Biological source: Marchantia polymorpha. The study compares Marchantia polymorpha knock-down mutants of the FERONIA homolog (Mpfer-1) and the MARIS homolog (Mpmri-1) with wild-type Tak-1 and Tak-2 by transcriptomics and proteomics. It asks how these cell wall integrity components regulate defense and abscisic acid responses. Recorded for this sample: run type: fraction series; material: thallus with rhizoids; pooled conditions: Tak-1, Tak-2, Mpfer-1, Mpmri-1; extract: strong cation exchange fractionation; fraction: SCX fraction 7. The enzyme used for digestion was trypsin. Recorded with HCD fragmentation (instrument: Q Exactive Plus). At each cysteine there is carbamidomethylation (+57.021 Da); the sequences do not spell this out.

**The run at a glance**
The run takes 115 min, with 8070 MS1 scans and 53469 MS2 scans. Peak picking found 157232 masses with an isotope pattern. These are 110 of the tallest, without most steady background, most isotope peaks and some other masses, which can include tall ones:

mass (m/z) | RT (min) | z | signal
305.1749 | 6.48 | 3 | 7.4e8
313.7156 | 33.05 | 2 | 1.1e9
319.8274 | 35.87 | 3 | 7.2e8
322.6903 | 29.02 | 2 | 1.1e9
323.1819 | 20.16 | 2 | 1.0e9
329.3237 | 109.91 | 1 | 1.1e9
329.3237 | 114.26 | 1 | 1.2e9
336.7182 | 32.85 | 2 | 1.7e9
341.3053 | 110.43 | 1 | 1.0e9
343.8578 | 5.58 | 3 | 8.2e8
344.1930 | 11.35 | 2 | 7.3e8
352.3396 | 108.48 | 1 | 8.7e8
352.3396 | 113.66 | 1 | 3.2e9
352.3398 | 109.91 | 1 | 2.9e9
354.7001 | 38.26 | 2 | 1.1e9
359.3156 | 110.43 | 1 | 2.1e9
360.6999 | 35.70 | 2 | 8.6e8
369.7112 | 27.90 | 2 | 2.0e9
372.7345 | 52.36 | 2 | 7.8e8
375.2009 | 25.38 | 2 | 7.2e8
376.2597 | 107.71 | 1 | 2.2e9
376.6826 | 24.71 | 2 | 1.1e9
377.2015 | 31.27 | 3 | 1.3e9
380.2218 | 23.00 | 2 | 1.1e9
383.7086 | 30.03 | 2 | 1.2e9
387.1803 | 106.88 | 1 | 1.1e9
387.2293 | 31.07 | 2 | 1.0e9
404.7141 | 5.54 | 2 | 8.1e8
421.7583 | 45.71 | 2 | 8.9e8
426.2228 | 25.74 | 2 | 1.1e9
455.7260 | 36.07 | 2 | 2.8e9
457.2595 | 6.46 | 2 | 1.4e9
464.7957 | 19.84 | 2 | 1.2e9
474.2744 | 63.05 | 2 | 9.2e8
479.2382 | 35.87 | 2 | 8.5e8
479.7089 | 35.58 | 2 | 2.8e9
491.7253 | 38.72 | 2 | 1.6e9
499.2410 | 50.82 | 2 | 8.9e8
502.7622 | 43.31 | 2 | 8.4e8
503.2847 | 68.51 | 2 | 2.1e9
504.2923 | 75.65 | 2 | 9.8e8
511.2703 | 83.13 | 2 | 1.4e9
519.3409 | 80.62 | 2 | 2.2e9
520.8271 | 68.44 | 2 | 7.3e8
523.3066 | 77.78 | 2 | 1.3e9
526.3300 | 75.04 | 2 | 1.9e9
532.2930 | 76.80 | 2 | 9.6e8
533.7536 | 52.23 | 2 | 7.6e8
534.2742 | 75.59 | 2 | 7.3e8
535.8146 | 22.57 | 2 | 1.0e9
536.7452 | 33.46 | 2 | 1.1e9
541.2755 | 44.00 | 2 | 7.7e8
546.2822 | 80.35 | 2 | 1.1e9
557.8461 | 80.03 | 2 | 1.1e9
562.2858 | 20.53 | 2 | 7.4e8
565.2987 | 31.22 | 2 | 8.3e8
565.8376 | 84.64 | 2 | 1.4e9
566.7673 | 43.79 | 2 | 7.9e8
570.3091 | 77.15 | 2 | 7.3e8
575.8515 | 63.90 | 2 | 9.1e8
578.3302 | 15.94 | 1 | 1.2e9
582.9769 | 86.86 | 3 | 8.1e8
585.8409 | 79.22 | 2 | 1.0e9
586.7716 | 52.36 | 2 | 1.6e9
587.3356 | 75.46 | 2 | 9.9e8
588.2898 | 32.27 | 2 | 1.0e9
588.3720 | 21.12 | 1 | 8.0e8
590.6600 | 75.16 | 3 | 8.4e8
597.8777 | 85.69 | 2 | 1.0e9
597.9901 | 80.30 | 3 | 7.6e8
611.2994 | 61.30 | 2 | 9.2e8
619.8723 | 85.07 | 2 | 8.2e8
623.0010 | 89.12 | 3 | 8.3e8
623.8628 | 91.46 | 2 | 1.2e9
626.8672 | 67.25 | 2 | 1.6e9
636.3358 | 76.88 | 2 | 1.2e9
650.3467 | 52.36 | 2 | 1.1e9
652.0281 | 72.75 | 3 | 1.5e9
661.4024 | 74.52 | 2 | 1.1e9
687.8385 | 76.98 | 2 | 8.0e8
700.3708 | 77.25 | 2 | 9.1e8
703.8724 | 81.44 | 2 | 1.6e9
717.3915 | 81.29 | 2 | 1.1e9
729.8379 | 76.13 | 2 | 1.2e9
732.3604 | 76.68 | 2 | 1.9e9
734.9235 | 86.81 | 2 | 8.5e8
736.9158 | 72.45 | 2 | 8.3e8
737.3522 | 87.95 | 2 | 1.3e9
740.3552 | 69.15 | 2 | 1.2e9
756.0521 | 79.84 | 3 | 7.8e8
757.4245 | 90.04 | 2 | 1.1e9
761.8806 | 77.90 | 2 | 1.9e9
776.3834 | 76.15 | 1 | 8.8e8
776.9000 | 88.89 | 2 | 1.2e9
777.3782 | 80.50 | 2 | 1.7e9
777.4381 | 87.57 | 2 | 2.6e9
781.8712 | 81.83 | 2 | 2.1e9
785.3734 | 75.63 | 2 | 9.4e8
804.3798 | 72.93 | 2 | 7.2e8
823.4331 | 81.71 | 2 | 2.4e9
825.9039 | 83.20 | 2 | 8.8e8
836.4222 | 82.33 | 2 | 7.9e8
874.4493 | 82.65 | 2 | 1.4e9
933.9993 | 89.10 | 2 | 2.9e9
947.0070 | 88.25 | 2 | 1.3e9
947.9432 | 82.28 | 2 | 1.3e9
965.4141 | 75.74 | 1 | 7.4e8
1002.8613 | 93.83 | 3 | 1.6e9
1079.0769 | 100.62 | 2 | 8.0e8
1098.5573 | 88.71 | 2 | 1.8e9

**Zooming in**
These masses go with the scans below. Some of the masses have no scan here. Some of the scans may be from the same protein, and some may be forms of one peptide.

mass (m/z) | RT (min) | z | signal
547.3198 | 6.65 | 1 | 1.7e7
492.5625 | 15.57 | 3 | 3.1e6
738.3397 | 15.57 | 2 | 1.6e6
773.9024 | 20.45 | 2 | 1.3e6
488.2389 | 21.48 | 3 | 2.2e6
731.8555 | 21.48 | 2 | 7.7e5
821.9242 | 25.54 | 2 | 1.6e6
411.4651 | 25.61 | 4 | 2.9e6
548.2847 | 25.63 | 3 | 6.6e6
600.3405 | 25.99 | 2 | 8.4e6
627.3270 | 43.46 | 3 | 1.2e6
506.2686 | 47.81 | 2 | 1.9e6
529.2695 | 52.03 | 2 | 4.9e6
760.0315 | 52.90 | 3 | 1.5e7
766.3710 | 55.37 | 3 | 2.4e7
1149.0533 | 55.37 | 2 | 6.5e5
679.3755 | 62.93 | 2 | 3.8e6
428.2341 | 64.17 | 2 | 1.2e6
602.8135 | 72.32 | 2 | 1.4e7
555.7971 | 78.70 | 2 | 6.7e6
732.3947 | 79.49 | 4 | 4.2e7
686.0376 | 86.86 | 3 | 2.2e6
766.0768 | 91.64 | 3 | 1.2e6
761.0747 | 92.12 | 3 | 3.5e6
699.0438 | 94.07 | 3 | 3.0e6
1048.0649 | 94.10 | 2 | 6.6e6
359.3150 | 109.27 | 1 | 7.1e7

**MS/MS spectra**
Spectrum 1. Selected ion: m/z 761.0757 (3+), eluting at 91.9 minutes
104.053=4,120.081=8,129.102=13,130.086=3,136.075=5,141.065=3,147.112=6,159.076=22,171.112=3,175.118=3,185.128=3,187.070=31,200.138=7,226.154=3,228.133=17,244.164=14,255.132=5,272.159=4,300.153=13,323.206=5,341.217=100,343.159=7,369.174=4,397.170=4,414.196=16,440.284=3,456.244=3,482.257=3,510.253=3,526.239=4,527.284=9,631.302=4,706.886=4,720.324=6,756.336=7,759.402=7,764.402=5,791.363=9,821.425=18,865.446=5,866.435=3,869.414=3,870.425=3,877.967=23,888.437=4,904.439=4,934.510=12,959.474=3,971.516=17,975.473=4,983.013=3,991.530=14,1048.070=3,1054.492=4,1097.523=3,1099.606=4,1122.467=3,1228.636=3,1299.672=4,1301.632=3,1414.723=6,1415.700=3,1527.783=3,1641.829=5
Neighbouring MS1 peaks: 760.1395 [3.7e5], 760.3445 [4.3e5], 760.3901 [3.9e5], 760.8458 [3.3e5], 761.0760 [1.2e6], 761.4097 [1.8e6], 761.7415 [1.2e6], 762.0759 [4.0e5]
Marked peaks: 147.112 (y(1) +K), 244.164 (y(2) +P), 341.217 (y(3) +P), 171.112 (y(3)²⁺), 440.284 (y(4) +V), 971.516 (y(9)), 1099.606 (y(10) +K), 1228.636 (y(11) +E), 1299.672 (y(12) +A), 706.886 (y(13)²⁺ +L), 1527.783 (y(14) +D), 764.402 (y(14)²⁺), 1641.829 (y(15) +N), 821.425 (y(15)²⁺), 877.967 (y(16)²⁺ +L), 934.510 (y(17)²⁺ +L), 991.530 (y(18)²⁺ +N), 1048.070 (y(19)²⁺ +L), 187.070 (b(2) +DA), 300.153 (b(3) +L), 414.196 (b(4) +N), 527.284 (b(5) +L), 129.102 (y(1)-H2O), 130.086 (y(1)-NH3), 226.154 (y(2)-H2O), 323.206 (y(3)-H2O), 983.013 (y(18)-NH3²⁺), 397.170 (b(4)-NH3), 510.253 (b(5)-NH3), 159.076 (a(2)), 272.159 (a(3)), 185.128 (internal AL), 200.138 (internal LN-CO), 228.133 (internal LN), 343.159 (internal LND), 456.244 (internal LLND), 631.302 (internal PESFAV), 120.081 (immonium F)
Peptide: DALNLLNDLAEKPESFAVPPK
Estimated confidence: 0.99

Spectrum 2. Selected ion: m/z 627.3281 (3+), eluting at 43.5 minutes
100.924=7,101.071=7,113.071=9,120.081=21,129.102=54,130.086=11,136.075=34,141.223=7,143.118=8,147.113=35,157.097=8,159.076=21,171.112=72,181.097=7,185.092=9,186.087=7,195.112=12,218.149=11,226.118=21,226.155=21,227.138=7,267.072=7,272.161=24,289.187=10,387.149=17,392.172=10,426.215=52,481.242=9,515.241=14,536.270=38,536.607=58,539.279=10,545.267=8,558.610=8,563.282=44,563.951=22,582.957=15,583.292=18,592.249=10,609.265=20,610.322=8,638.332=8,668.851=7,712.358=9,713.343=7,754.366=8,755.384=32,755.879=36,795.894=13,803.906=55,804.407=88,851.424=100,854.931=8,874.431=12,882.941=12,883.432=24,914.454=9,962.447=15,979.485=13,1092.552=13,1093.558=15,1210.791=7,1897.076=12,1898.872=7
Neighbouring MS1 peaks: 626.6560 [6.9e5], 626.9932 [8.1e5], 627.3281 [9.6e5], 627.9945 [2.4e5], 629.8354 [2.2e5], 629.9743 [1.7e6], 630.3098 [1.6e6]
Marked peaks: 147.113 (y(1) +K), 218.149 (y(2) +A), 289.187 (y(3) +A), 539.279 (y(5) +SY), 754.366 (y(7) +QS), 851.424 (y(8) +P), 426.215 (y(8)²⁺), 979.485 (y(9) +Q), 1092.552 (y(10) +L), 755.384 (y(14)²⁺), 803.906 (y(15)²⁺ +P), 536.270 (y(15)³⁺), 882.941 (y(17)²⁺ +GT), 171.112 (b(2) +IG), 272.161 (b(3) +T), 129.102 (y(1)-H2O), 130.086 (y(1)-NH3), 962.447 (y(9)-NH3), 481.242 (y(9)-H2O²⁺), 874.431 (y(17)-NH3²⁺), 143.118 (a(2)), 157.097 (internal PS-CO), 159.076 (internal GT), 185.092 (internal PS), 226.118 (internal QP), 387.149 (internal PSSD), 515.241 (internal PSSDK), 101.071 (immonium Q), 136.075 (immonium Y), 536.607 (y(15)³⁺ M+1), 804.407 (y(15)²⁺ M+1), 1093.558 (y(10) M+1)
Peptide: IGTPSSDKLQPQSSYAAK as its M+2 isotope
Estimated confidence: 0.99

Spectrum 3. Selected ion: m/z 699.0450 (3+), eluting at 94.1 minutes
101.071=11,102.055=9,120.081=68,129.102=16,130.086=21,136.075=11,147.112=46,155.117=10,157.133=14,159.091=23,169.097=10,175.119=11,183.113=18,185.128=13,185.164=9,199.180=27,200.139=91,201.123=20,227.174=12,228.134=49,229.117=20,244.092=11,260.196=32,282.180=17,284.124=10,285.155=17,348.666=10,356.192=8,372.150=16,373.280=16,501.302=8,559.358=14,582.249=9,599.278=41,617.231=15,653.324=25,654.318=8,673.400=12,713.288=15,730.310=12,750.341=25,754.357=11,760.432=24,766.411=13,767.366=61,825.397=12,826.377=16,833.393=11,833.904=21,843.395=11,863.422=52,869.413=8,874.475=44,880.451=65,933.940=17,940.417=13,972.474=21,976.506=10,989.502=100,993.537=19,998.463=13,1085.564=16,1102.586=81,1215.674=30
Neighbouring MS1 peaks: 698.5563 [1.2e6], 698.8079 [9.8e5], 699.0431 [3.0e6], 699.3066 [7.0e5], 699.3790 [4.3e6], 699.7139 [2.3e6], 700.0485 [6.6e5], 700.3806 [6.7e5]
Marked peaks: 147.112 (y(1) +K), 260.196 (y(2) +L), 373.280 (y(3) +I), 559.358 (y(4) +W), 673.400 (y(5) +N), 760.432 (y(6) +S), 874.475 (y(7) +N), 989.502 (y(8) +D), 1102.586 (y(9) +L), 1215.674 (y(10) +I), 228.134 (b(2) +NL), 285.155 (b(3) +G), 356.192 (b(4) +A), 599.278 (b(6) +QD), 767.366 (b(8) +PA), 880.451 (b(9) +L), 993.537 (b(10) +I), 129.102 (y(1)-H2O), 130.086 (y(1)-NH3), 972.474 (y(8)-NH3), 1085.564 (y(9)-NH3), 582.249 (b(6)-NH3), 750.341 (b(8)-NH3), 863.422 (b(9)-NH3), 976.506 (b(10)-NH3), 200.139 (a(2)), 157.133 (internal AL-CO), 169.097 (internal PA), 185.128 (internal AL), 199.180 (internal LI-CO), 201.123 (internal LD-CO), 227.174 (internal LI), 229.117 (internal LD), 244.092 (internal QD), 282.180 (internal PAL), 284.124 (internal DPA), 372.150 (internal GAQD), 101.071 (immonium Q), 159.091 (immonium W)
Peptide: NLGAQDPALILDNSNWILK
Estimated confidence: 0.99

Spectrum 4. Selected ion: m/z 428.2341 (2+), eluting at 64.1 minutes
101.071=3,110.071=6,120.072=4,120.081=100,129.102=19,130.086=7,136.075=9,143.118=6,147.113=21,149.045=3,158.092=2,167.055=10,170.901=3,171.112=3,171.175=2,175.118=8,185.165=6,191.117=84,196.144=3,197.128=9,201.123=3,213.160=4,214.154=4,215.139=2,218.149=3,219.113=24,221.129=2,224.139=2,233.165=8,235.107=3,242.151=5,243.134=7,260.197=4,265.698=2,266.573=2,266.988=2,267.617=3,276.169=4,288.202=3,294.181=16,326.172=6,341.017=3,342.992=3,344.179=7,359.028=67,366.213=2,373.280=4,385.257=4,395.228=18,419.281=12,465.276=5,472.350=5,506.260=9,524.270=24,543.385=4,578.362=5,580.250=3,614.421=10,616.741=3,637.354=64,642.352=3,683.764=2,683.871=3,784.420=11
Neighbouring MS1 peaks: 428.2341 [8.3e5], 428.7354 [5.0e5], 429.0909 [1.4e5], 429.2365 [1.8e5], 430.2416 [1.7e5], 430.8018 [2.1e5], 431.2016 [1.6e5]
Marked peaks: 147.113 (y(1) +K), 294.181 (y(2) +F), 395.228 (y(3) +T), 524.270 (y(4) +E), 637.354 (y(5) +L), 784.420 (y(6) +F), 219.113 (b(2) +AF), 129.102 (y(1)-H2O), 130.086 (y(1)-NH3), 276.169 (y(2)-H2O), 506.260 (y(4)-H2O), 191.117 (a(2)), 215.139 (internal LE-CO), 243.134 (internal LE), 326.172 (internal LET-H2O), 344.179 (internal LET), 120.081 (immonium F)
Peptide: AFLETFK
Estimated confidence: 0.99
Apparently also in the isolation window: QLAAVLLK [z=2] - 242.151 (b(2)), 260.197 (y(2)), 373.280 (y(3)), 472.350 (y(4)), 543.385 (y(5)), 614.421 (y(6))

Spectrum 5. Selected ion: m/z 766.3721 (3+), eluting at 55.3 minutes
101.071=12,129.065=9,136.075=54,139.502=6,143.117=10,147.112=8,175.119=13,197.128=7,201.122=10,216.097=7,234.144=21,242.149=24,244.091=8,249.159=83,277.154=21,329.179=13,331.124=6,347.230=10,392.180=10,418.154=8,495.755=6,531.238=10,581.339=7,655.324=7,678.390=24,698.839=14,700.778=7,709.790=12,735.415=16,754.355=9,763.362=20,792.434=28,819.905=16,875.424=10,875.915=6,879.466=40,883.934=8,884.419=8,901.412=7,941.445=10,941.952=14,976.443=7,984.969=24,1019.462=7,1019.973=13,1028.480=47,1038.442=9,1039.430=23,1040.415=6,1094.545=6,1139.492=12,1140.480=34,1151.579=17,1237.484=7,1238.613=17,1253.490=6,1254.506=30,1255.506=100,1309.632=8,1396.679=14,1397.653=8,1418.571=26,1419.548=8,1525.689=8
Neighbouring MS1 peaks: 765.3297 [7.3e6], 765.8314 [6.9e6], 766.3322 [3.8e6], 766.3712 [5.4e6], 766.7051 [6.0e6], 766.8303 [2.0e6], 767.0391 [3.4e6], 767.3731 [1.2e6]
Marked peaks: 147.112 (y(1) +K), 234.144 (y(2) +S), 347.230 (y(3) +L), 581.339 (y(5) +PH), 678.390 (y(6) +P), 735.415 (y(7) +G), 792.434 (y(8) +G), 879.466 (y(9) +S), 1094.545 (y(11) +SQ), 1151.579 (y(12) +G), 1238.613 (y(13) +S), 1309.632 (y(14) +A), 655.324 (y(14)²⁺), 1396.679 (y(15) +S), 698.839 (y(15)²⁺), 763.362 (y(16)²⁺ +E), 819.905 (y(17)²⁺ +L), 883.934 (y(18)²⁺ +Q), 941.445 (y(19)²⁺ +D), 984.969 (y(20)²⁺ +S), 1028.480 (y(21)²⁺ +S), 129.065 (b(2) +AG), 242.149 (b(3) +L), 329.179 (b(4) +S), 531.238 (b(6) +SD), 495.755 (y(10)-NH3²⁺), 754.355 (y(16)-H2O²⁺), 875.424 (y(18)-NH3²⁺), 976.443 (y(20)-NH3²⁺), 1019.973 (y(21)-NH3²⁺), 101.071 (a(2)), 201.122 (internal LS), 216.097 (internal SQ), 244.091 (internal DQ), 331.124 (internal SDQ), 418.154 (internal SSDQ), 941.952 (y(19)²⁺ M+1)
Peptide: AGLSSDQLESASGSQSGGPPHLSK
Estimated confidence: 0.99

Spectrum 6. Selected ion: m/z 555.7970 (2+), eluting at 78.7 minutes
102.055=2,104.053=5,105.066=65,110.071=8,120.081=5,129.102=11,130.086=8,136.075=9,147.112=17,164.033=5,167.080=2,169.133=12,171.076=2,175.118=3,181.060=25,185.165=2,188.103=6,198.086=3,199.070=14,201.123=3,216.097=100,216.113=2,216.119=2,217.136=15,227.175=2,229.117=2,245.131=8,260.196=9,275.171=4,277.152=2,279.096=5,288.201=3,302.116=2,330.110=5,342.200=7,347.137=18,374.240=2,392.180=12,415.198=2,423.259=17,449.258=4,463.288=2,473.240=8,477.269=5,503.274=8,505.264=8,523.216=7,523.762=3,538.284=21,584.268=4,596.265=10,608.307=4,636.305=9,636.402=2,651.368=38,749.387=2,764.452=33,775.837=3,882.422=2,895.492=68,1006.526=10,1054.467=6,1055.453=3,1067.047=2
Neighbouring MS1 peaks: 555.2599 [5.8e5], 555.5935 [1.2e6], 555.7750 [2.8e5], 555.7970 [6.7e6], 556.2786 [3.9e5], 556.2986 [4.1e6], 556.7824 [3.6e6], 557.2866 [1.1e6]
Marked peaks: 147.112 (y(1) +K), 260.196 (y(2) +L), 423.259 (y(3) +Y), 538.284 (y(4) +D), 651.368 (y(5) +I), 764.452 (y(6) +I), 895.492 (y(7) +M), 216.097 (b(2) +SQ), 347.137 (b(3) +M), 129.102 (y(1)-H2O), 130.086 (y(1)-NH3), 1006.526 (y(8)-NH3), 503.274 (y(8)-H2O²⁺), 198.086 (b(2)-H2O), 199.070 (b(2)-NH3), 330.110 (b(3)-NH3), 188.103 (a(2)), 201.123 (internal ID-CO), 217.136 (internal MI-CO), 227.175 (internal II), 229.117 (internal ID), 245.131 (internal MI), 277.152 (internal YL), 279.096 (internal DY), 342.200 (internal IID), 392.180 (internal IDY), 473.240 (internal MIID), 505.264 (internal IIDY), 104.053 (immonium M), 136.075 (immonium Y)
Peptide: SQMIIDYLK
Estimated confidence: 0.99

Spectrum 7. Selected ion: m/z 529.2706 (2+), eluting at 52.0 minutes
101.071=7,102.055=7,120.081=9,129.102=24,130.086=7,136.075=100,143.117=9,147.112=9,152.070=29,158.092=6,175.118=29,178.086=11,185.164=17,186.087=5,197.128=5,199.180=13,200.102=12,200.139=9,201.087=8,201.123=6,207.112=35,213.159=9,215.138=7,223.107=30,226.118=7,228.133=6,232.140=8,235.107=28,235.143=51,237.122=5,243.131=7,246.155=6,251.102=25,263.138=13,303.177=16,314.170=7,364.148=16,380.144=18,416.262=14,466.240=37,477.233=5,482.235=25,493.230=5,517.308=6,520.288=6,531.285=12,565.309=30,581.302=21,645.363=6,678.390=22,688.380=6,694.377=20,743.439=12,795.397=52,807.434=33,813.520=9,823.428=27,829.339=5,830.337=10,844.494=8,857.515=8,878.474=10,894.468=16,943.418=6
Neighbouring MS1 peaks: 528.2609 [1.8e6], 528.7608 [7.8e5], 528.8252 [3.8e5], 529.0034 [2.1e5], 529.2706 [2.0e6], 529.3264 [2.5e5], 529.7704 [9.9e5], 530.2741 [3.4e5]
Marked peaks: nothing assigned
Peptide: no confident match

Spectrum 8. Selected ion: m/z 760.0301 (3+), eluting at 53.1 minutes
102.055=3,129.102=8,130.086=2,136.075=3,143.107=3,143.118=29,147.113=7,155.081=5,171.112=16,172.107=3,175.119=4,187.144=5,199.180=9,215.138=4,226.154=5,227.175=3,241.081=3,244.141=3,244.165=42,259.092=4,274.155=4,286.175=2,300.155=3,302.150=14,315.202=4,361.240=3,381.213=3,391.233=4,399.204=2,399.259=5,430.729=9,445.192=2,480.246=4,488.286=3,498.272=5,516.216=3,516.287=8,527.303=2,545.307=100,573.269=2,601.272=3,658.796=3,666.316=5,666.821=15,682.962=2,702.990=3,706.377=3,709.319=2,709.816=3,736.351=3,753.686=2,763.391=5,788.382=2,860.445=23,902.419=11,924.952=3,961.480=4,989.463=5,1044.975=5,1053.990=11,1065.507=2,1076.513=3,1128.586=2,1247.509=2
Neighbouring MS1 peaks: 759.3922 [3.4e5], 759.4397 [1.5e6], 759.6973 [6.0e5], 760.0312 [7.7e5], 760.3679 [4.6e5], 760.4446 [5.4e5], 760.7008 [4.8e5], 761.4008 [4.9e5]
Marked peaks: nothing assigned
Peptide: none found

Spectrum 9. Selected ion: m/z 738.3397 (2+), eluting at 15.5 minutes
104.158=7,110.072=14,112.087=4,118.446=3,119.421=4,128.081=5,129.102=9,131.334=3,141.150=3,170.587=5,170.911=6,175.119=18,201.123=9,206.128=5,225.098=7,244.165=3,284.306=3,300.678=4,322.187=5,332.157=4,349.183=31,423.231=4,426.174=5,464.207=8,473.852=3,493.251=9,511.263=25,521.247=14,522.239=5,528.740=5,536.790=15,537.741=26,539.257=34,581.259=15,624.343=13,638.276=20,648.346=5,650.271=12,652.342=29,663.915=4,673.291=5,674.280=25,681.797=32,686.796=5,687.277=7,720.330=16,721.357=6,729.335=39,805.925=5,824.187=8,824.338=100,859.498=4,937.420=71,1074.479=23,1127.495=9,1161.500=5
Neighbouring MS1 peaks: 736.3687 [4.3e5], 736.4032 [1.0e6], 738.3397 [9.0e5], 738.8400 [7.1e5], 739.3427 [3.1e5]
Marked peaks: 175.119 (y(1) +R), 349.183 (y(3) +SS), 464.207 (y(4) +D), 650.271 (y(6) +GE), 824.338 (y(8) +SS), 937.420 (y(9) +L), 1074.479 (y(10) +H), 537.741 (y(10)²⁺), 1161.500 (y(11) +S), 581.259 (y(11)²⁺), 638.276 (y(12)²⁺ +N), 681.797 (y(13)²⁺ +S), 201.123 (b(2) +LS), 539.257 (b(5) +NSH), 652.342 (b(6) +L), 1127.495 (b(11)), 332.157 (y(3)-NH3), 528.740 (y(10)-H2O²⁺), 673.291 (y(13)-NH3²⁺), 521.247 (b(5)-H2O), 721.357 (b(7)-H2O), 511.263 (a(5)), 624.343 (a(6)), 729.335 (parent-H2O²⁺), 225.098 (internal SH), 426.174 (internal SNSH), 110.072 (immonium H), 112.087 (immonium R-NH3)
Peptide: LSNSHLSSGEDSSR
Estimated confidence: 0.99

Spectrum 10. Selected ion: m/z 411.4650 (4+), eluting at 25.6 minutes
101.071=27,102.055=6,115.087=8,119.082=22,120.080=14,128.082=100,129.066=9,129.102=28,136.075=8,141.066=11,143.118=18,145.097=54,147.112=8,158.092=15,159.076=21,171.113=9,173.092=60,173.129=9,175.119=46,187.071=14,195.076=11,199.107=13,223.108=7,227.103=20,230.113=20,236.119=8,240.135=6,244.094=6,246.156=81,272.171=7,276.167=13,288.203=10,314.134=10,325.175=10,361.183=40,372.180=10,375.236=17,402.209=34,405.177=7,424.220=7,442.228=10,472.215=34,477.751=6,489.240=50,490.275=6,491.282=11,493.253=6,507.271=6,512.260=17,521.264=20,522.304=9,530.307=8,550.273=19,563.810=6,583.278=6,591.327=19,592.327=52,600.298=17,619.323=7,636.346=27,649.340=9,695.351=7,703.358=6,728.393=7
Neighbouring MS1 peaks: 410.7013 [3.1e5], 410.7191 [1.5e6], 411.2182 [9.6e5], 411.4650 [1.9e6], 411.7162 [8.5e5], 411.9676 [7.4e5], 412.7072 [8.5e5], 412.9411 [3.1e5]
Marked peaks: 175.119 (y(1) +R), 246.156 (y(2) +A), 361.183 (y(3) +D), 489.240 (y(4) +Q), 600.298 (b(5)), 728.393 (b(6) +K), 477.751 (b(8)²⁺ +PE), 521.264 (b(9)²⁺ +S), 158.092 (y(1)-NH3), 472.215 (y(4)-NH3), 236.119 (y(4)-H2O²⁺), 240.135 (b(2)-H2O), 583.278 (b(5)-NH3), 512.260 (b(9)-H2O²⁺), 314.134 (internal PES), 442.228 (internal KPES), 101.071 (immonium Q), 102.055 (immonium E)
Peptide: KEDQVKPESIQDAR
Estimated confidence: 0.99

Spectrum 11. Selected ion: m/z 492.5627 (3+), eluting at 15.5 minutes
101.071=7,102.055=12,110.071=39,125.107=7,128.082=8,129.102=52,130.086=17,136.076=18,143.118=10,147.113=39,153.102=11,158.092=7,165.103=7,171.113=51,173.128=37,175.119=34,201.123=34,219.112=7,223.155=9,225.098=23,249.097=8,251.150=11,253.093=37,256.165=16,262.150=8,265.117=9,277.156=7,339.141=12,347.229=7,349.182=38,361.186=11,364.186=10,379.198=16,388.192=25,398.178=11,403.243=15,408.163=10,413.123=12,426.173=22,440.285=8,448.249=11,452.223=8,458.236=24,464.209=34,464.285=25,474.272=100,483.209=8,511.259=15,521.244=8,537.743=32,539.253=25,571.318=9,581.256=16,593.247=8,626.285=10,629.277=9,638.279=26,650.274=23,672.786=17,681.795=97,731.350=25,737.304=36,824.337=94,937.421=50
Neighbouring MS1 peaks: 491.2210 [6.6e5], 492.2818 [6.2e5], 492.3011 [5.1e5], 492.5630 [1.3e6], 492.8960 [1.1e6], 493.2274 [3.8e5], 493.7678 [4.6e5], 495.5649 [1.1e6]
Same neutral mass as scan 9, at another charge and at about the same time. The peaks in common include scan 9's y(4), y(6), y(8), y(9), y(10)²⁺, y(11)²⁺, y(12)²⁺ and y(13)²⁺.
Marked peaks: 175.119 (y(1) +R), 262.150 (y(2) +S), 349.182 (y(3) +S), 464.209 (y(4) +D), 593.247 (y(5) +E), 650.274 (y(6) +G), 737.304 (y(7) +S), 824.337 (y(8) +S), 937.421 (y(9) +L), 537.743 (y(10)²⁺ +H), 581.256 (y(11)²⁺ +S), 638.279 (y(12)²⁺ +N), 681.795 (y(13)²⁺ +S), 201.123 (b(2) +LS), 539.253 (b(5) +NSH), 158.092 (y(1)-NH3), 629.277 (y(12)-H2O²⁺), 672.786 (y(13)-H2O²⁺), 521.244 (b(5)-H2O), 361.186 (b(7)-H2O²⁺), 173.128 (a(2)), 511.259 (a(5)), 223.155 (internal HL-CO), 225.098 (internal SH), 251.150 (internal HL), 339.141 (internal NSH), 426.173 (internal SNSH), 452.223 (internal NSHL), 102.055 (immonium E), 110.071 (immonium H)
Peptide: LSNSHLSSGEDSSR
Estimated confidence: 0.99

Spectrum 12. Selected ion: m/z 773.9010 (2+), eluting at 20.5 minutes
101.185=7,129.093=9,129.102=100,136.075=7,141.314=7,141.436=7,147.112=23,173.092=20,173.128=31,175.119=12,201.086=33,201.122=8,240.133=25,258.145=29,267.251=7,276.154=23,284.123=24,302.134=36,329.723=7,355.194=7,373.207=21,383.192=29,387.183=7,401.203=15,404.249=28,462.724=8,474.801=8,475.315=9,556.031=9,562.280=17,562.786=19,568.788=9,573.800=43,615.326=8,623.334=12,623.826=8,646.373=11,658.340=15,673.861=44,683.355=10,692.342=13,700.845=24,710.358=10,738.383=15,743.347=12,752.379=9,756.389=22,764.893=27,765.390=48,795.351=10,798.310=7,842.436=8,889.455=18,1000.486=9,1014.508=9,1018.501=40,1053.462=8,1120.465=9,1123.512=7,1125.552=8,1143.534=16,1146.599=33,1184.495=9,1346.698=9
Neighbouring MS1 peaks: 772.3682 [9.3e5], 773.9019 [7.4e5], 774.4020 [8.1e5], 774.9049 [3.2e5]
Marked peaks: 147.112 (y(1) +K), 276.154 (y(2) +E), 404.249 (y(3) +K), 646.373 (y(5) +LE), 889.455 (y(7) +NE), 1018.501 (y(8) +E), 1146.599 (y(9) +K), 573.800 (y(9)²⁺), 623.334 (y(10)²⁺ +V), 1346.698 (y(11) +T), 673.861 (y(11)²⁺), 738.383 (y(12)²⁺ +E), 201.086 (b(2) +AE), 302.134 (b(3) +T), 401.203 (b(4) +V), 658.340 (b(6) +KE), 1014.508 (b(9) +NEL), 1143.534 (b(10) +E), 700.845 (b(12)²⁺ +KE), 129.102 (y(1)-H2O), 258.145 (y(2)-H2O), 1000.486 (y(8)-H2O), 284.123 (b(3)-H2O), 383.192 (b(4)-H2O), 1125.552 (b(10)-H2O), 692.342 (b(12)-NH3²⁺), 173.092 (a(2)), 373.207 (a(4)), 764.893 (parent-H2O²⁺), 765.390 (parent-NH3²⁺), 173.128 (internal TV-CO), 201.122 (internal TV), 387.183 (internal EKE)
Peptide: AETVKENELEKEK
Estimated confidence: 0.99

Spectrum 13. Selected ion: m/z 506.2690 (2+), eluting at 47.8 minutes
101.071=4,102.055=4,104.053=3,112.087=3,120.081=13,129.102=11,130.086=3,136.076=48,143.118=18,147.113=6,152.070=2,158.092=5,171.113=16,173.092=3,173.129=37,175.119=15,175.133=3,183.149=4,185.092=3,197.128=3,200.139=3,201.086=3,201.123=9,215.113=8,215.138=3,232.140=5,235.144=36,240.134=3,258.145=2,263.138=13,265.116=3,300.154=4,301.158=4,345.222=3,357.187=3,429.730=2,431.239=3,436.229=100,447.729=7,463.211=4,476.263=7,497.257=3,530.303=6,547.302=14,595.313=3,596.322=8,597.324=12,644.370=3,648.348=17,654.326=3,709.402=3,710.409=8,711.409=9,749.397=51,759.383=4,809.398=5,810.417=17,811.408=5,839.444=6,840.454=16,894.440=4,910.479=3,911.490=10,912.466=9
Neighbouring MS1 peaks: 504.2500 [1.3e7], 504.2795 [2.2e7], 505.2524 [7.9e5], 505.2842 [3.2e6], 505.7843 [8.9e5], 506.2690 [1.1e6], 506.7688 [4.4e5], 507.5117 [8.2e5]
Marked peaks: 175.119 (y(1) +R), 232.140 (y(2) +G), 345.222 (y(3) +I), 476.263 (y(4) +M), 547.302 (y(5) +A), 648.348 (y(6) +T), 749.397 (y(7) +T), 912.466 (y(8) +Y), 263.138 (b(2) +VY), 158.092 (y(1)-NH3), 215.113 (y(2)-NH3), 894.440 (y(8)-H2O), 447.729 (y(8)-H2O²⁺), 235.144 (a(2)), 497.257 (parent-H2O²⁺), 104.053 (immonium M), 112.087 (immonium R-NH3), 136.076 (immonium Y)
Peptide: VYTTAMIGR
Estimated confidence: 0.99

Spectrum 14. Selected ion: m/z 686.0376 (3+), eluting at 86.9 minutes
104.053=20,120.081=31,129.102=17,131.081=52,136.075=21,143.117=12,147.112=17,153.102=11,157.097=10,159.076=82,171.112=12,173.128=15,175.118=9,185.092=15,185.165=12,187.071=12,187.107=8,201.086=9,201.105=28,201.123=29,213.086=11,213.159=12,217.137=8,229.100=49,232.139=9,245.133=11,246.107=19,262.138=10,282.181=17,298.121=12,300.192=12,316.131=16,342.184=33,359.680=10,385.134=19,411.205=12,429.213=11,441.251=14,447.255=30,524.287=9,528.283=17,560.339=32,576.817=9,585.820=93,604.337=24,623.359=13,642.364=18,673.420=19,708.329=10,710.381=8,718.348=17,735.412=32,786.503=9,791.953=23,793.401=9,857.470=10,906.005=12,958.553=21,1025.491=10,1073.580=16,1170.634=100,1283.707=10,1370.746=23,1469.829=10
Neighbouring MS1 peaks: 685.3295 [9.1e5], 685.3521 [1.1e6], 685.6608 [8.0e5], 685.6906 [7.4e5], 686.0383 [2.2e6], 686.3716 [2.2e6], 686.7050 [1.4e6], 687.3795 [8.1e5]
Marked peaks: 147.112 (y(1) +K), 262.138 (y(2) +D), 447.255 (y(4) +GK), 560.339 (y(5) +L), 673.420 (y(6) +L), 786.503 (y(7) +L), 958.553 (y(9) +GD), 1073.580 (y(10) +D), 1170.634 (y(11) +P), 585.820 (y(11)²⁺), 1283.707 (y(12) +L), 642.364 (y(12)²⁺), 1370.746 (y(13) +S), 1469.829 (y(14) +V), 735.412 (y(14)²⁺), 791.953 (y(15)²⁺ +I), 857.470 (y(16)²⁺ +M), 906.005 (y(17)²⁺ +P), 604.337 (y(17)³⁺), 159.076 (b(2) +SA), 246.107 (b(3) +S), 129.102 (y(1)-H2O), 187.107 (y(3)-NH3²⁺), 528.283 (y(10)-H2O²⁺), 576.817 (y(11)-H2O²⁺), 131.081 (a(2)), 143.117 (internal LG-CO), 157.097 (internal SP-CO), 171.112 (internal LG), 173.128 (internal SL-CO), 185.092 (internal SP), 185.165 (internal IV-CO), 201.105 (internal PM-CO), 201.123 (internal SL), 213.086 (internal PD), 213.159 (internal IV), 217.137 (internal MI-CO), 229.100 (internal PM), 245.133 (internal MI), 282.181 (internal IVS-H2O), 298.121 (internal SPM-H2O), 300.192 (internal IVS), 316.131 (internal SPM), 342.184 (internal PMI), 385.134 (internal PDGD), 429.213 (internal SPMI), 441.251 (internal PMIV), 104.053 (immonium M)
Peptide: SASPMIVSLPDGDLLLGKDK
Estimated confidence: 0.99

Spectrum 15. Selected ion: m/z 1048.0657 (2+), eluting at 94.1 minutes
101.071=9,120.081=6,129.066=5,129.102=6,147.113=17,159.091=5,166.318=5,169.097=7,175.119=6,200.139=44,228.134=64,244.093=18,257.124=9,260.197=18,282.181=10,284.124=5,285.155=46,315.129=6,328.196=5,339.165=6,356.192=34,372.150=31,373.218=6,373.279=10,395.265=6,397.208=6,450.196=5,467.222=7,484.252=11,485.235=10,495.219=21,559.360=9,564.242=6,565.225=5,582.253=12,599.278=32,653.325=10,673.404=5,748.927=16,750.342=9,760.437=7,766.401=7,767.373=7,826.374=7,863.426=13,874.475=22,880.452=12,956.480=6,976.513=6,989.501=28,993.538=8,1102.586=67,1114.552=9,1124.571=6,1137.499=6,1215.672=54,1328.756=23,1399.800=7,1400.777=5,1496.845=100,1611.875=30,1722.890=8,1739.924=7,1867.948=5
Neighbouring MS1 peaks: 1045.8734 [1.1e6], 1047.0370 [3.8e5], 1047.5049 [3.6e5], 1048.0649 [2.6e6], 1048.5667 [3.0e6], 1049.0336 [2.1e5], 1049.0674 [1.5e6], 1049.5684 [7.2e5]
Same neutral mass as scan 3, in a different charge state and at about the same time. Shared peaks include that scan's y(3), y(4), y(5), y(6), y(7), y(8), y(9) and y(10).
Marked peaks: 147.113 (y(1) +K), 260.197 (y(2) +L), 373.279 (y(3) +I), 559.360 (y(4) +W), 673.404 (y(5) +N), 760.437 (y(6) +S), 874.475 (y(7) +N), 989.501 (y(8) +D), 1102.586 (y(9) +L), 1215.672 (y(10) +I), 1328.756 (y(11) +L), 1399.800 (y(12) +A), 1496.845 (y(13) +P), 748.927 (y(13)²⁺), 1611.875 (y(14) +D), 1739.924 (y(15) +Q), 228.134 (b(2) +NL), 285.155 (b(3) +G), 356.192 (b(4) +A), 484.252 (b(5) +Q), 599.278 (b(6) +D), 767.373 (b(8) +PA), 880.452 (b(9) +L), 993.538 (b(10) +I), 129.102 (y(1)-H2O), 1722.890 (y(15)-NH3), 339.165 (b(4)-NH3), 467.222 (b(5)-NH3), 582.253 (b(6)-NH3), 750.342 (b(8)-NH3), 863.426 (b(9)-NH3), 976.513 (b(10)-NH3), 200.139 (a(2)), 328.196 (a(4)), 129.066 (internal GA), 169.097 (internal PA), 244.093 (internal QD), 257.124 (internal GAQ), 282.181 (internal PAL), 284.124 (internal DPA), 315.129 (internal AQD), 372.150 (internal GAQD), 395.265 (internal PALI), 397.208 (internal DPAL), 101.071 (immonium Q), 159.091 (immonium W)
Peptide: NLGAQDPALILDNSNWILK
Estimated confidence: 0.99

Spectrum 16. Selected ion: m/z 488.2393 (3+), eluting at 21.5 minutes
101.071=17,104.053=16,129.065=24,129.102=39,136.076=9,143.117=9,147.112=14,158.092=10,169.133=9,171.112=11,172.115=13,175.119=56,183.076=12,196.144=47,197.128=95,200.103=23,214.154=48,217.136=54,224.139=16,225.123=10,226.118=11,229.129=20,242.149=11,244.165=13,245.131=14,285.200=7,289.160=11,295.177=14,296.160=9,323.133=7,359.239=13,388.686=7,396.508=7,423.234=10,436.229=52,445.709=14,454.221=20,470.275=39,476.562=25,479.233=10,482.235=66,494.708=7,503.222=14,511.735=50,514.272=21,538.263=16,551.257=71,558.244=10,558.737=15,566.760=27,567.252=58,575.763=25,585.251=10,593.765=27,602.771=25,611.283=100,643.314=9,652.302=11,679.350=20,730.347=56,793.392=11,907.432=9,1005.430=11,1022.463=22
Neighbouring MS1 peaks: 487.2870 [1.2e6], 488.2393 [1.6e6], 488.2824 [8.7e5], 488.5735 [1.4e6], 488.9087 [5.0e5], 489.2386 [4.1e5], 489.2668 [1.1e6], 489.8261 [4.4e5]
Marked peaks: 175.119 (y(1) +R), 289.160 (y(2) +N), 436.229 (y(3) +F), 551.257 (y(4) +D), 679.350 (y(5) +K), 793.392 (y(6) +N), 907.432 (y(7) +N), 454.221 (y(7)²⁺), 1022.463 (y(8) +D), 511.735 (y(8)²⁺), 575.763 (y(9)²⁺ +Q), 611.283 (y(10)²⁺ +A), 242.149 (b(2) +QI), 158.092 (y(1)-NH3), 388.686 (y(6)-NH3²⁺), 445.709 (y(7)-NH3²⁺), 1005.430 (y(8)-NH3), 503.222 (y(8)-NH3²⁺), 566.760 (y(9)-H2O²⁺), 567.252 (y(9)-NH3²⁺), 602.771 (y(10)-NH3²⁺), 224.139 (b(2)-H2O), 225.123 (b(2)-NH3), 295.177 (b(3)-H2O), 296.160 (b(3)-NH3), 423.234 (b(4)-H2O), 538.263 (b(5)-H2O), 652.302 (b(6)-H2O), 101.071 (a(1)), 214.154 (a(2)), 482.235 (parent-H2O³⁺), 200.103 (internal AQ)
Peptide: QIAQDNNKDFNR
Estimated confidence: 0.99

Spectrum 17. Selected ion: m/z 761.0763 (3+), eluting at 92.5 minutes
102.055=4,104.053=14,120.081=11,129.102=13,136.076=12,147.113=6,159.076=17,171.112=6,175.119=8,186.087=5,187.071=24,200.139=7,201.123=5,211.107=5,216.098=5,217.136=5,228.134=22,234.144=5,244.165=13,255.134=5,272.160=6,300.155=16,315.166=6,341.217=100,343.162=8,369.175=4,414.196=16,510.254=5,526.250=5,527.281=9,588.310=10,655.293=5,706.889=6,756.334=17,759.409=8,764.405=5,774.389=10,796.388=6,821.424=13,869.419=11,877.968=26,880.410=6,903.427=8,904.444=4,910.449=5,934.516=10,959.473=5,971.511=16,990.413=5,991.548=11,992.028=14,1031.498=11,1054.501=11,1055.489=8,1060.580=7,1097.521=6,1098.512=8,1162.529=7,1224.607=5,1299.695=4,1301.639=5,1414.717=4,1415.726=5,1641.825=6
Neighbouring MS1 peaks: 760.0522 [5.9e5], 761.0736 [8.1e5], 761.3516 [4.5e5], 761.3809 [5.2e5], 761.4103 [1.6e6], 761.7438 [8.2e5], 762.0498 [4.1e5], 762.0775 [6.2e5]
The same precursor as scan 1. The peaks in common include scan 1's y(9), y(12), y(13)²⁺, y(14)²⁺, y(15), y(15)²⁺, y(16)²⁺ and y(17)²⁺.
Marked peaks: 147.113 (y(1) +K), 244.165 (y(2) +P), 341.217 (y(3) +P), 171.112 (y(3)²⁺), 971.511 (y(9)), 1299.695 (y(12) +AEK), 706.889 (y(13)²⁺ +L), 764.405 (y(14)²⁺ +D), 1641.825 (y(15) +N), 821.424 (y(15)²⁺), 877.968 (y(16)²⁺ +L), 934.516 (y(17)²⁺ +L), 187.071 (b(2) +DA), 300.155 (b(3) +L), 414.196 (b(4) +N), 527.281 (b(5) +L), 129.102 (y(1)-H2O), 510.254 (b(5)-NH3), 159.076 (a(2)), 272.160 (a(3)), 200.139 (internal LN-CO), 228.134 (internal LN), 343.162 (internal LND), 102.055 (immonium E), 120.081 (immonium F)
Peptide: DALNLLNDLAEKPESFAVPPK
Estimated confidence: 0.99

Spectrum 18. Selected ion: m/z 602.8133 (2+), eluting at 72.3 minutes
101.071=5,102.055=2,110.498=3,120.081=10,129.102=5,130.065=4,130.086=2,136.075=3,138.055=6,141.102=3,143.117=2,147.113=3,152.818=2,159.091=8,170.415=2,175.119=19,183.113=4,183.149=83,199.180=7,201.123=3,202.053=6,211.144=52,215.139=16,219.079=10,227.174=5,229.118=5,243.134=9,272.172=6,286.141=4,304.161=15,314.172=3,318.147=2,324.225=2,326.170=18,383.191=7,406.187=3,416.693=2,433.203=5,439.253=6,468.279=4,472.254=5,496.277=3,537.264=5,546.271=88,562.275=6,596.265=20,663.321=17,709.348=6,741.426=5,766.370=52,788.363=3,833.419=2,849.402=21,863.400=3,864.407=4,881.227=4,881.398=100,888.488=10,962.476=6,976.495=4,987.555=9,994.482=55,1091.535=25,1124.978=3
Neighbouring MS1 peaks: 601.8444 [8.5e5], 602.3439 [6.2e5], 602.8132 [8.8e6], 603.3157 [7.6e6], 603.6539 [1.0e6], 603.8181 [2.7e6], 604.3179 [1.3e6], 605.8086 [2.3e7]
Marked peaks: 175.119 (y(1) +R), 304.161 (y(2) +E), 433.203 (y(3) +E), 596.265 (y(4) +Y), 709.348 (y(5) +L), 766.370 (y(6) +G), 881.398 (y(7) +D), 994.482 (y(8) +I), 1091.535 (y(9) +P), 546.271 (y(9)²⁺), 211.144 (b(2) +LP), 324.225 (b(3) +I), 439.253 (b(4) +D), 496.277 (b(5) +G), 537.264 (y(9)-H2O²⁺), 183.149 (a(2)), 468.279 (a(5)), 201.123 (internal ID-CO), 229.118 (internal ID), 286.141 (internal IDG), 326.170 (internal PID), 383.191 (internal PIDG), 102.055 (immonium E), 136.075 (immonium Y)
Peptide: LPIDGLYEER
Estimated confidence: 0.99

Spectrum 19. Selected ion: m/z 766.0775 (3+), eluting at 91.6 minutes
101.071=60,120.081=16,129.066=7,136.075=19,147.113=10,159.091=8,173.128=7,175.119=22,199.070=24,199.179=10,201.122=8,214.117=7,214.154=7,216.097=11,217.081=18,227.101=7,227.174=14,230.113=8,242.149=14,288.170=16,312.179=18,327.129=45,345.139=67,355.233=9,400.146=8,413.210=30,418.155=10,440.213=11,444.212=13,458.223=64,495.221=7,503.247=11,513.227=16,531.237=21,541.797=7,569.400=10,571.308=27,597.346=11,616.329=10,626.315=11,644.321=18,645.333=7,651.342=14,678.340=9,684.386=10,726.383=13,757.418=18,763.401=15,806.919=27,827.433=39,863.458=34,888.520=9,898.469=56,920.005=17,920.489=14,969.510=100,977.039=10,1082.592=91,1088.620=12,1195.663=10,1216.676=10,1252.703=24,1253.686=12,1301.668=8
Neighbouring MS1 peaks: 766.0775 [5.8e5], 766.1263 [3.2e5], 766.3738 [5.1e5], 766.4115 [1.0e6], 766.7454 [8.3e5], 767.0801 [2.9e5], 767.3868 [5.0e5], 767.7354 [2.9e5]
Marked peaks: 175.119 (y(1) +R), 312.179 (y(2) +H), 597.346 (y(5) +TAI), 726.383 (y(6) +E), 827.433 (y(7) +T), 898.469 (y(8) +A), 969.510 (y(9) +A), 1082.592 (y(10) +I), 541.797 (y(10)²⁺), 1195.663 (y(11) +I), 1252.703 (y(12) +G), 763.401 (y(15)²⁺ +SDA), 806.919 (y(16)²⁺ +S), 863.458 (y(17)²⁺ +L), 920.005 (y(18)²⁺ +L), 217.081 (b(2) +DT), 345.139 (b(3) +Q), 458.223 (b(4) +L), 571.308 (b(5) +L), 684.386 (b(6) +L), 199.070 (b(2)-H2O), 327.129 (b(3)-H2O), 440.213 (b(4)-H2O), 129.066 (internal AG), 173.128 (internal LS-CO), 199.179 (internal LL-CO), 201.122 (internal LS), 214.154 (internal QL-CO), 227.174 (internal LL), 230.113 (internal TQ), 242.149 (internal QL), 355.233 (internal QLL), 101.071 (immonium Q)
Peptide: DTQLLLSSDAGIIAATETAIHR
Estimated confidence: 0.99

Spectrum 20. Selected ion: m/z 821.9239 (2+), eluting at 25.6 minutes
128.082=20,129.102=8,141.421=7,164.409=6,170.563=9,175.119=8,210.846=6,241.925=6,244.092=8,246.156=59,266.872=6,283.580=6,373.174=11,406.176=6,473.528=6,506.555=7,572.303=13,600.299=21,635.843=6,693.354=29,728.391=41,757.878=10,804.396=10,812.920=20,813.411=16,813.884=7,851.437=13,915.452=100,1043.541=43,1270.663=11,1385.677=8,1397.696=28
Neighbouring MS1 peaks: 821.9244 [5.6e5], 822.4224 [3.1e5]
The same neutral mass as scan 10, at another charge and at about the same time. Recurring here: that scan's b(5), b(6), y(1) and y(2).
Marked peaks: 175.119 (y(1) +R), 246.156 (y(2) +A), 915.452 (y(8)), 1043.541 (y(9) +K), 1270.663 (y(11) +QV), 635.843 (y(11)²⁺), 1385.677 (y(12) +D), 693.354 (y(12)²⁺), 757.878 (y(13)²⁺ +E), 373.174 (b(3) +KED), 600.299 (b(5) +QV), 728.391 (b(6) +K), 1397.696 (b(12)), 572.303 (a(5)), 812.920 (parent-H2O²⁺), 813.411 (parent-NH3²⁺), 244.092 (internal DQ)
Peptide: KEDQVKPESIQDAR
Estimated confidence: 0.99

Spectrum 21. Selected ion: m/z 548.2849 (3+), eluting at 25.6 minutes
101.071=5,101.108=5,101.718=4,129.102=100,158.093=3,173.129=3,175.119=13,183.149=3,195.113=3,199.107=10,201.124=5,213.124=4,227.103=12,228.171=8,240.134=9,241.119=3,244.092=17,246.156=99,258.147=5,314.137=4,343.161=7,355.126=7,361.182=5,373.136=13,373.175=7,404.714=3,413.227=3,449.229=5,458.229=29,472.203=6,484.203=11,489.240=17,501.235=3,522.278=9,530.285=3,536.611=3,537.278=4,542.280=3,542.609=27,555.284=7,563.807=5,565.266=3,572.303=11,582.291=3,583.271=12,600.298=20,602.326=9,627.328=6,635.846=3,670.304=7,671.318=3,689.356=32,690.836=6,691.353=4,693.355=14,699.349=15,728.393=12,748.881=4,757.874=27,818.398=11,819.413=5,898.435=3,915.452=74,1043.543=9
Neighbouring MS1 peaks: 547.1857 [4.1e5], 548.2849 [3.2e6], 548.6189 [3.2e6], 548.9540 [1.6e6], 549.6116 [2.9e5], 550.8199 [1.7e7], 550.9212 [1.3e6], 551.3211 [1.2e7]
Same neutral mass as scan 20, at another charge and at about the same time. Shared peaks include that scan's b(6), y(1), y(2), y(8), y(9), y(11)²⁺, y(12)²⁺ and y(13)²⁺.
Marked peaks: 175.119 (y(1) +R), 246.156 (y(2) +A), 361.182 (y(3) +D), 489.240 (y(4) +Q), 602.326 (y(5) +I), 689.356 (y(6) +S), 818.398 (y(7) +E), 915.452 (y(8) +P), 458.229 (y(8)²⁺), 1043.543 (y(9) +K), 522.278 (y(9)²⁺), 635.846 (y(11)²⁺ +QV), 693.355 (y(12)²⁺ +D), 757.874 (y(13)²⁺ +E), 258.147 (b(2) +KE), 373.175 (b(3) +D), 501.235 (b(4) +Q), 600.298 (b(5) +V), 728.393 (b(6) +K), 413.227 (b(7)²⁺ +P), 699.349 (b(12)²⁺), 158.093 (y(1)-NH3), 898.435 (y(8)-NH3), 449.229 (y(8)-H2O²⁺), 627.328 (y(11)-NH3²⁺), 240.134 (b(2)-H2O), 241.119 (b(2)-NH3), 484.203 (b(4)-NH3), 582.291 (b(5)-H2O), 583.271 (b(5)-NH3), 404.714 (b(7)-NH3²⁺), 690.836 (b(12)-NH3²⁺), 101.108 (a(1)), 572.303 (a(5)), 542.280 (parent-H2O³⁺), 542.609 (parent-NH3³⁺), 173.129 (internal SI-CO), 199.107 (internal PE-CO), 201.124 (internal SI), 227.103 (internal PE), 228.171 (internal VK), 244.092 (internal DQ), 314.137 (internal PES), 343.161 (internal DQV), 355.126 (internal EDQ-H2O), 373.136 (internal EDQ), 472.203 (internal EDQV), 670.304 (internal PESIQD), 101.071 (immonium Q)
Peptide: KEDQVKPESIQDAR
Estimated confidence: 0.99

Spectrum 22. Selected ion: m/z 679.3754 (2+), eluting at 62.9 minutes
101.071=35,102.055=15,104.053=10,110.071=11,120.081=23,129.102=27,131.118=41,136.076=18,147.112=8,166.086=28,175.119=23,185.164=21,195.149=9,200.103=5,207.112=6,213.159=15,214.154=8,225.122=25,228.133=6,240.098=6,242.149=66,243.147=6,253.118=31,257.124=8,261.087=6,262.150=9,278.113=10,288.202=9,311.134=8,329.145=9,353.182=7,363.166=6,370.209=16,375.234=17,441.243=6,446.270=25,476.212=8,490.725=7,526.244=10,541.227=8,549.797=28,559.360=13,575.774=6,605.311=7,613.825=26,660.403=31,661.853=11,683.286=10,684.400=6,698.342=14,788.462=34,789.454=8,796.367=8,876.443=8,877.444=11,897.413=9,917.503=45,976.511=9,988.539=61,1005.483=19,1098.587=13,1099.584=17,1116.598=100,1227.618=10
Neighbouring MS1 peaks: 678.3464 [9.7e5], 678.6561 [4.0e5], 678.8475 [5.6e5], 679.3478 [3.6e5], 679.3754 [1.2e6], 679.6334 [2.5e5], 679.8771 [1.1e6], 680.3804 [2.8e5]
Marked peaks: 175.119 (y(1) +R), 288.202 (y(2) +L), 375.234 (y(3) +S), 446.270 (y(4) +A), 559.360 (y(5) +L), 660.403 (y(6) +T), 788.462 (y(7) +Q), 917.503 (y(8) +E), 988.539 (y(9) +A), 1116.598 (y(10) +Q), 242.149 (b(2) +LQ), 370.209 (b(3) +Q), 441.243 (b(4) +A), 698.342 (b(6) +EQ), 1098.587 (y(10)-H2O), 549.797 (y(10)-H2O²⁺), 613.825 (y(11)-H2O²⁺), 225.122 (b(2)-NH3), 353.182 (b(3)-NH3), 214.154 (a(2)), 200.103 (internal QA), 257.124 (internal QQ), 311.134 (internal QAE-H2O), 329.145 (internal QAE), 101.071 (immonium Q), 102.055 (immonium E), 1099.584 (y(10)-H2O M+1)
Peptide: LQQAEQTLASLR
Estimated confidence: 0.99

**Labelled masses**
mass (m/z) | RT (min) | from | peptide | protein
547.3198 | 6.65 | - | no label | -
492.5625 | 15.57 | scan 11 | LSNSHLSSGEDSSR | NPH3 domain-containing protein (A0AAF6BJA3)
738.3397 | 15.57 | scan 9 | LSNSHLSSGEDSSR | NPH3 domain-containing protein (A0AAF6BJA3)
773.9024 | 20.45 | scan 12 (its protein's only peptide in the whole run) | AETVKENELEKEK | NAD(+) kinase (A0AAF6BCN9) (rests on one peptide)
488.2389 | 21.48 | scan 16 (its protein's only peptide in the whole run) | QIAQDNNKDFNR | Uncharacterized protein (A0A176WTN7) (rests on one peptide)
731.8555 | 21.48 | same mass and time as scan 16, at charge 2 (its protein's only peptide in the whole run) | QIAQDNNKDFNR | Uncharacterized protein (A0A176WTN7) (rests on one peptide)
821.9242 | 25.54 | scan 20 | KEDQVKPESIQDAR | AMP-activated protein kinase glycogen-binding domain-containing protein (A0AAF6BUW8)
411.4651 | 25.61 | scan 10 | KEDQVKPESIQDAR | AMP-activated protein kinase glycogen-binding domain-containing protein (A0AAF6BUW8)
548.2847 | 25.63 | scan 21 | KEDQVKPESIQDAR | AMP-activated protein kinase glycogen-binding domain-containing protein (A0AAF6BUW8)
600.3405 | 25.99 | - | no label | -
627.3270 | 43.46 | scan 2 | IGTPSSDKLQPQSSYAAK as its M+2 isotope | NPH3 domain-containing protein (A0AAF6BJA3)
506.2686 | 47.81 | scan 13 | VYTTAMIGR | CNH domain-containing protein (A0AAF6B373)
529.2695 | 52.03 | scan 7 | no label | -
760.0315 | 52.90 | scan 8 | no label | -
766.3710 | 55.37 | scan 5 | AGLSSDQLESASGSQSGGPPHLSK | CNH domain-containing protein (A0AAF6B373)
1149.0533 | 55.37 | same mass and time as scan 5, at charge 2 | AGLSSDQLESASGSQSGGPPHLSK | CNH domain-containing protein (A0AAF6B373)
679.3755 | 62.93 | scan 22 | LQQAEQTLASLR | AMP-activated protein kinase glycogen-binding domain-containing protein (A0AAF6BUW8)
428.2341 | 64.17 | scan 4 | AFLETFK | Glycerol-3-phosphate dehydrogenase (A0A176W3Q3)
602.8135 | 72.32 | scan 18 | LPIDGLYEER | CNH domain-containing protein (A0AAF6B373)
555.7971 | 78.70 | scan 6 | SQMIIDYLK | CNH domain-containing protein (A0AAF6B373)
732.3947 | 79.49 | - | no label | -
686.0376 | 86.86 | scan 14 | SASPMIVSLPDGDLLLGKDK | CNH domain-containing protein (A0AAF6B373)
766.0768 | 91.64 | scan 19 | DTQLLLSSDAGIIAATETAIHR | CNH domain-containing protein (A0AAF6B373)
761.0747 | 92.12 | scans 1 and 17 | DALNLLNDLAEKPESFAVPPK | CNH domain-containing protein (A0AAF6B373)
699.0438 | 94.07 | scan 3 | NLGAQDPALILDNSNWILK | CNH domain-containing protein (A0AAF6B373)
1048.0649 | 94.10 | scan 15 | NLGAQDPALILDNSNWILK | CNH domain-containing protein (A0AAF6B373)
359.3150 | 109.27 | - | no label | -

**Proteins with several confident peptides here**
- Scans 1, 3, 5, 6, 13, 14, 15, 17, 18 and 19: 8 peptides of CNH domain-containing protein (Mp_3g21320, A0AAF6B373). These scans cover residues 194-213, 273-294, 405-428, 564-584, 591-618, 727-736 and 770-778 of its 1018 residues.
- Scans 2, 9 and 11: 2 peptides of NPH3 domain-containing protein (Mp_5g17270, A0AAF6BJA3). These scans cover residues 466-483 and 971-984 of its 1016 residues.
- Scans 10, 20, 21 and 22: 2 peptides of AMP-activated protein kinase glycogen-binding domain-containing protein (Mp_7g00970, A0AAF6BUW8). These scans cover residues 360-373 and 458-469 of its 560 residues.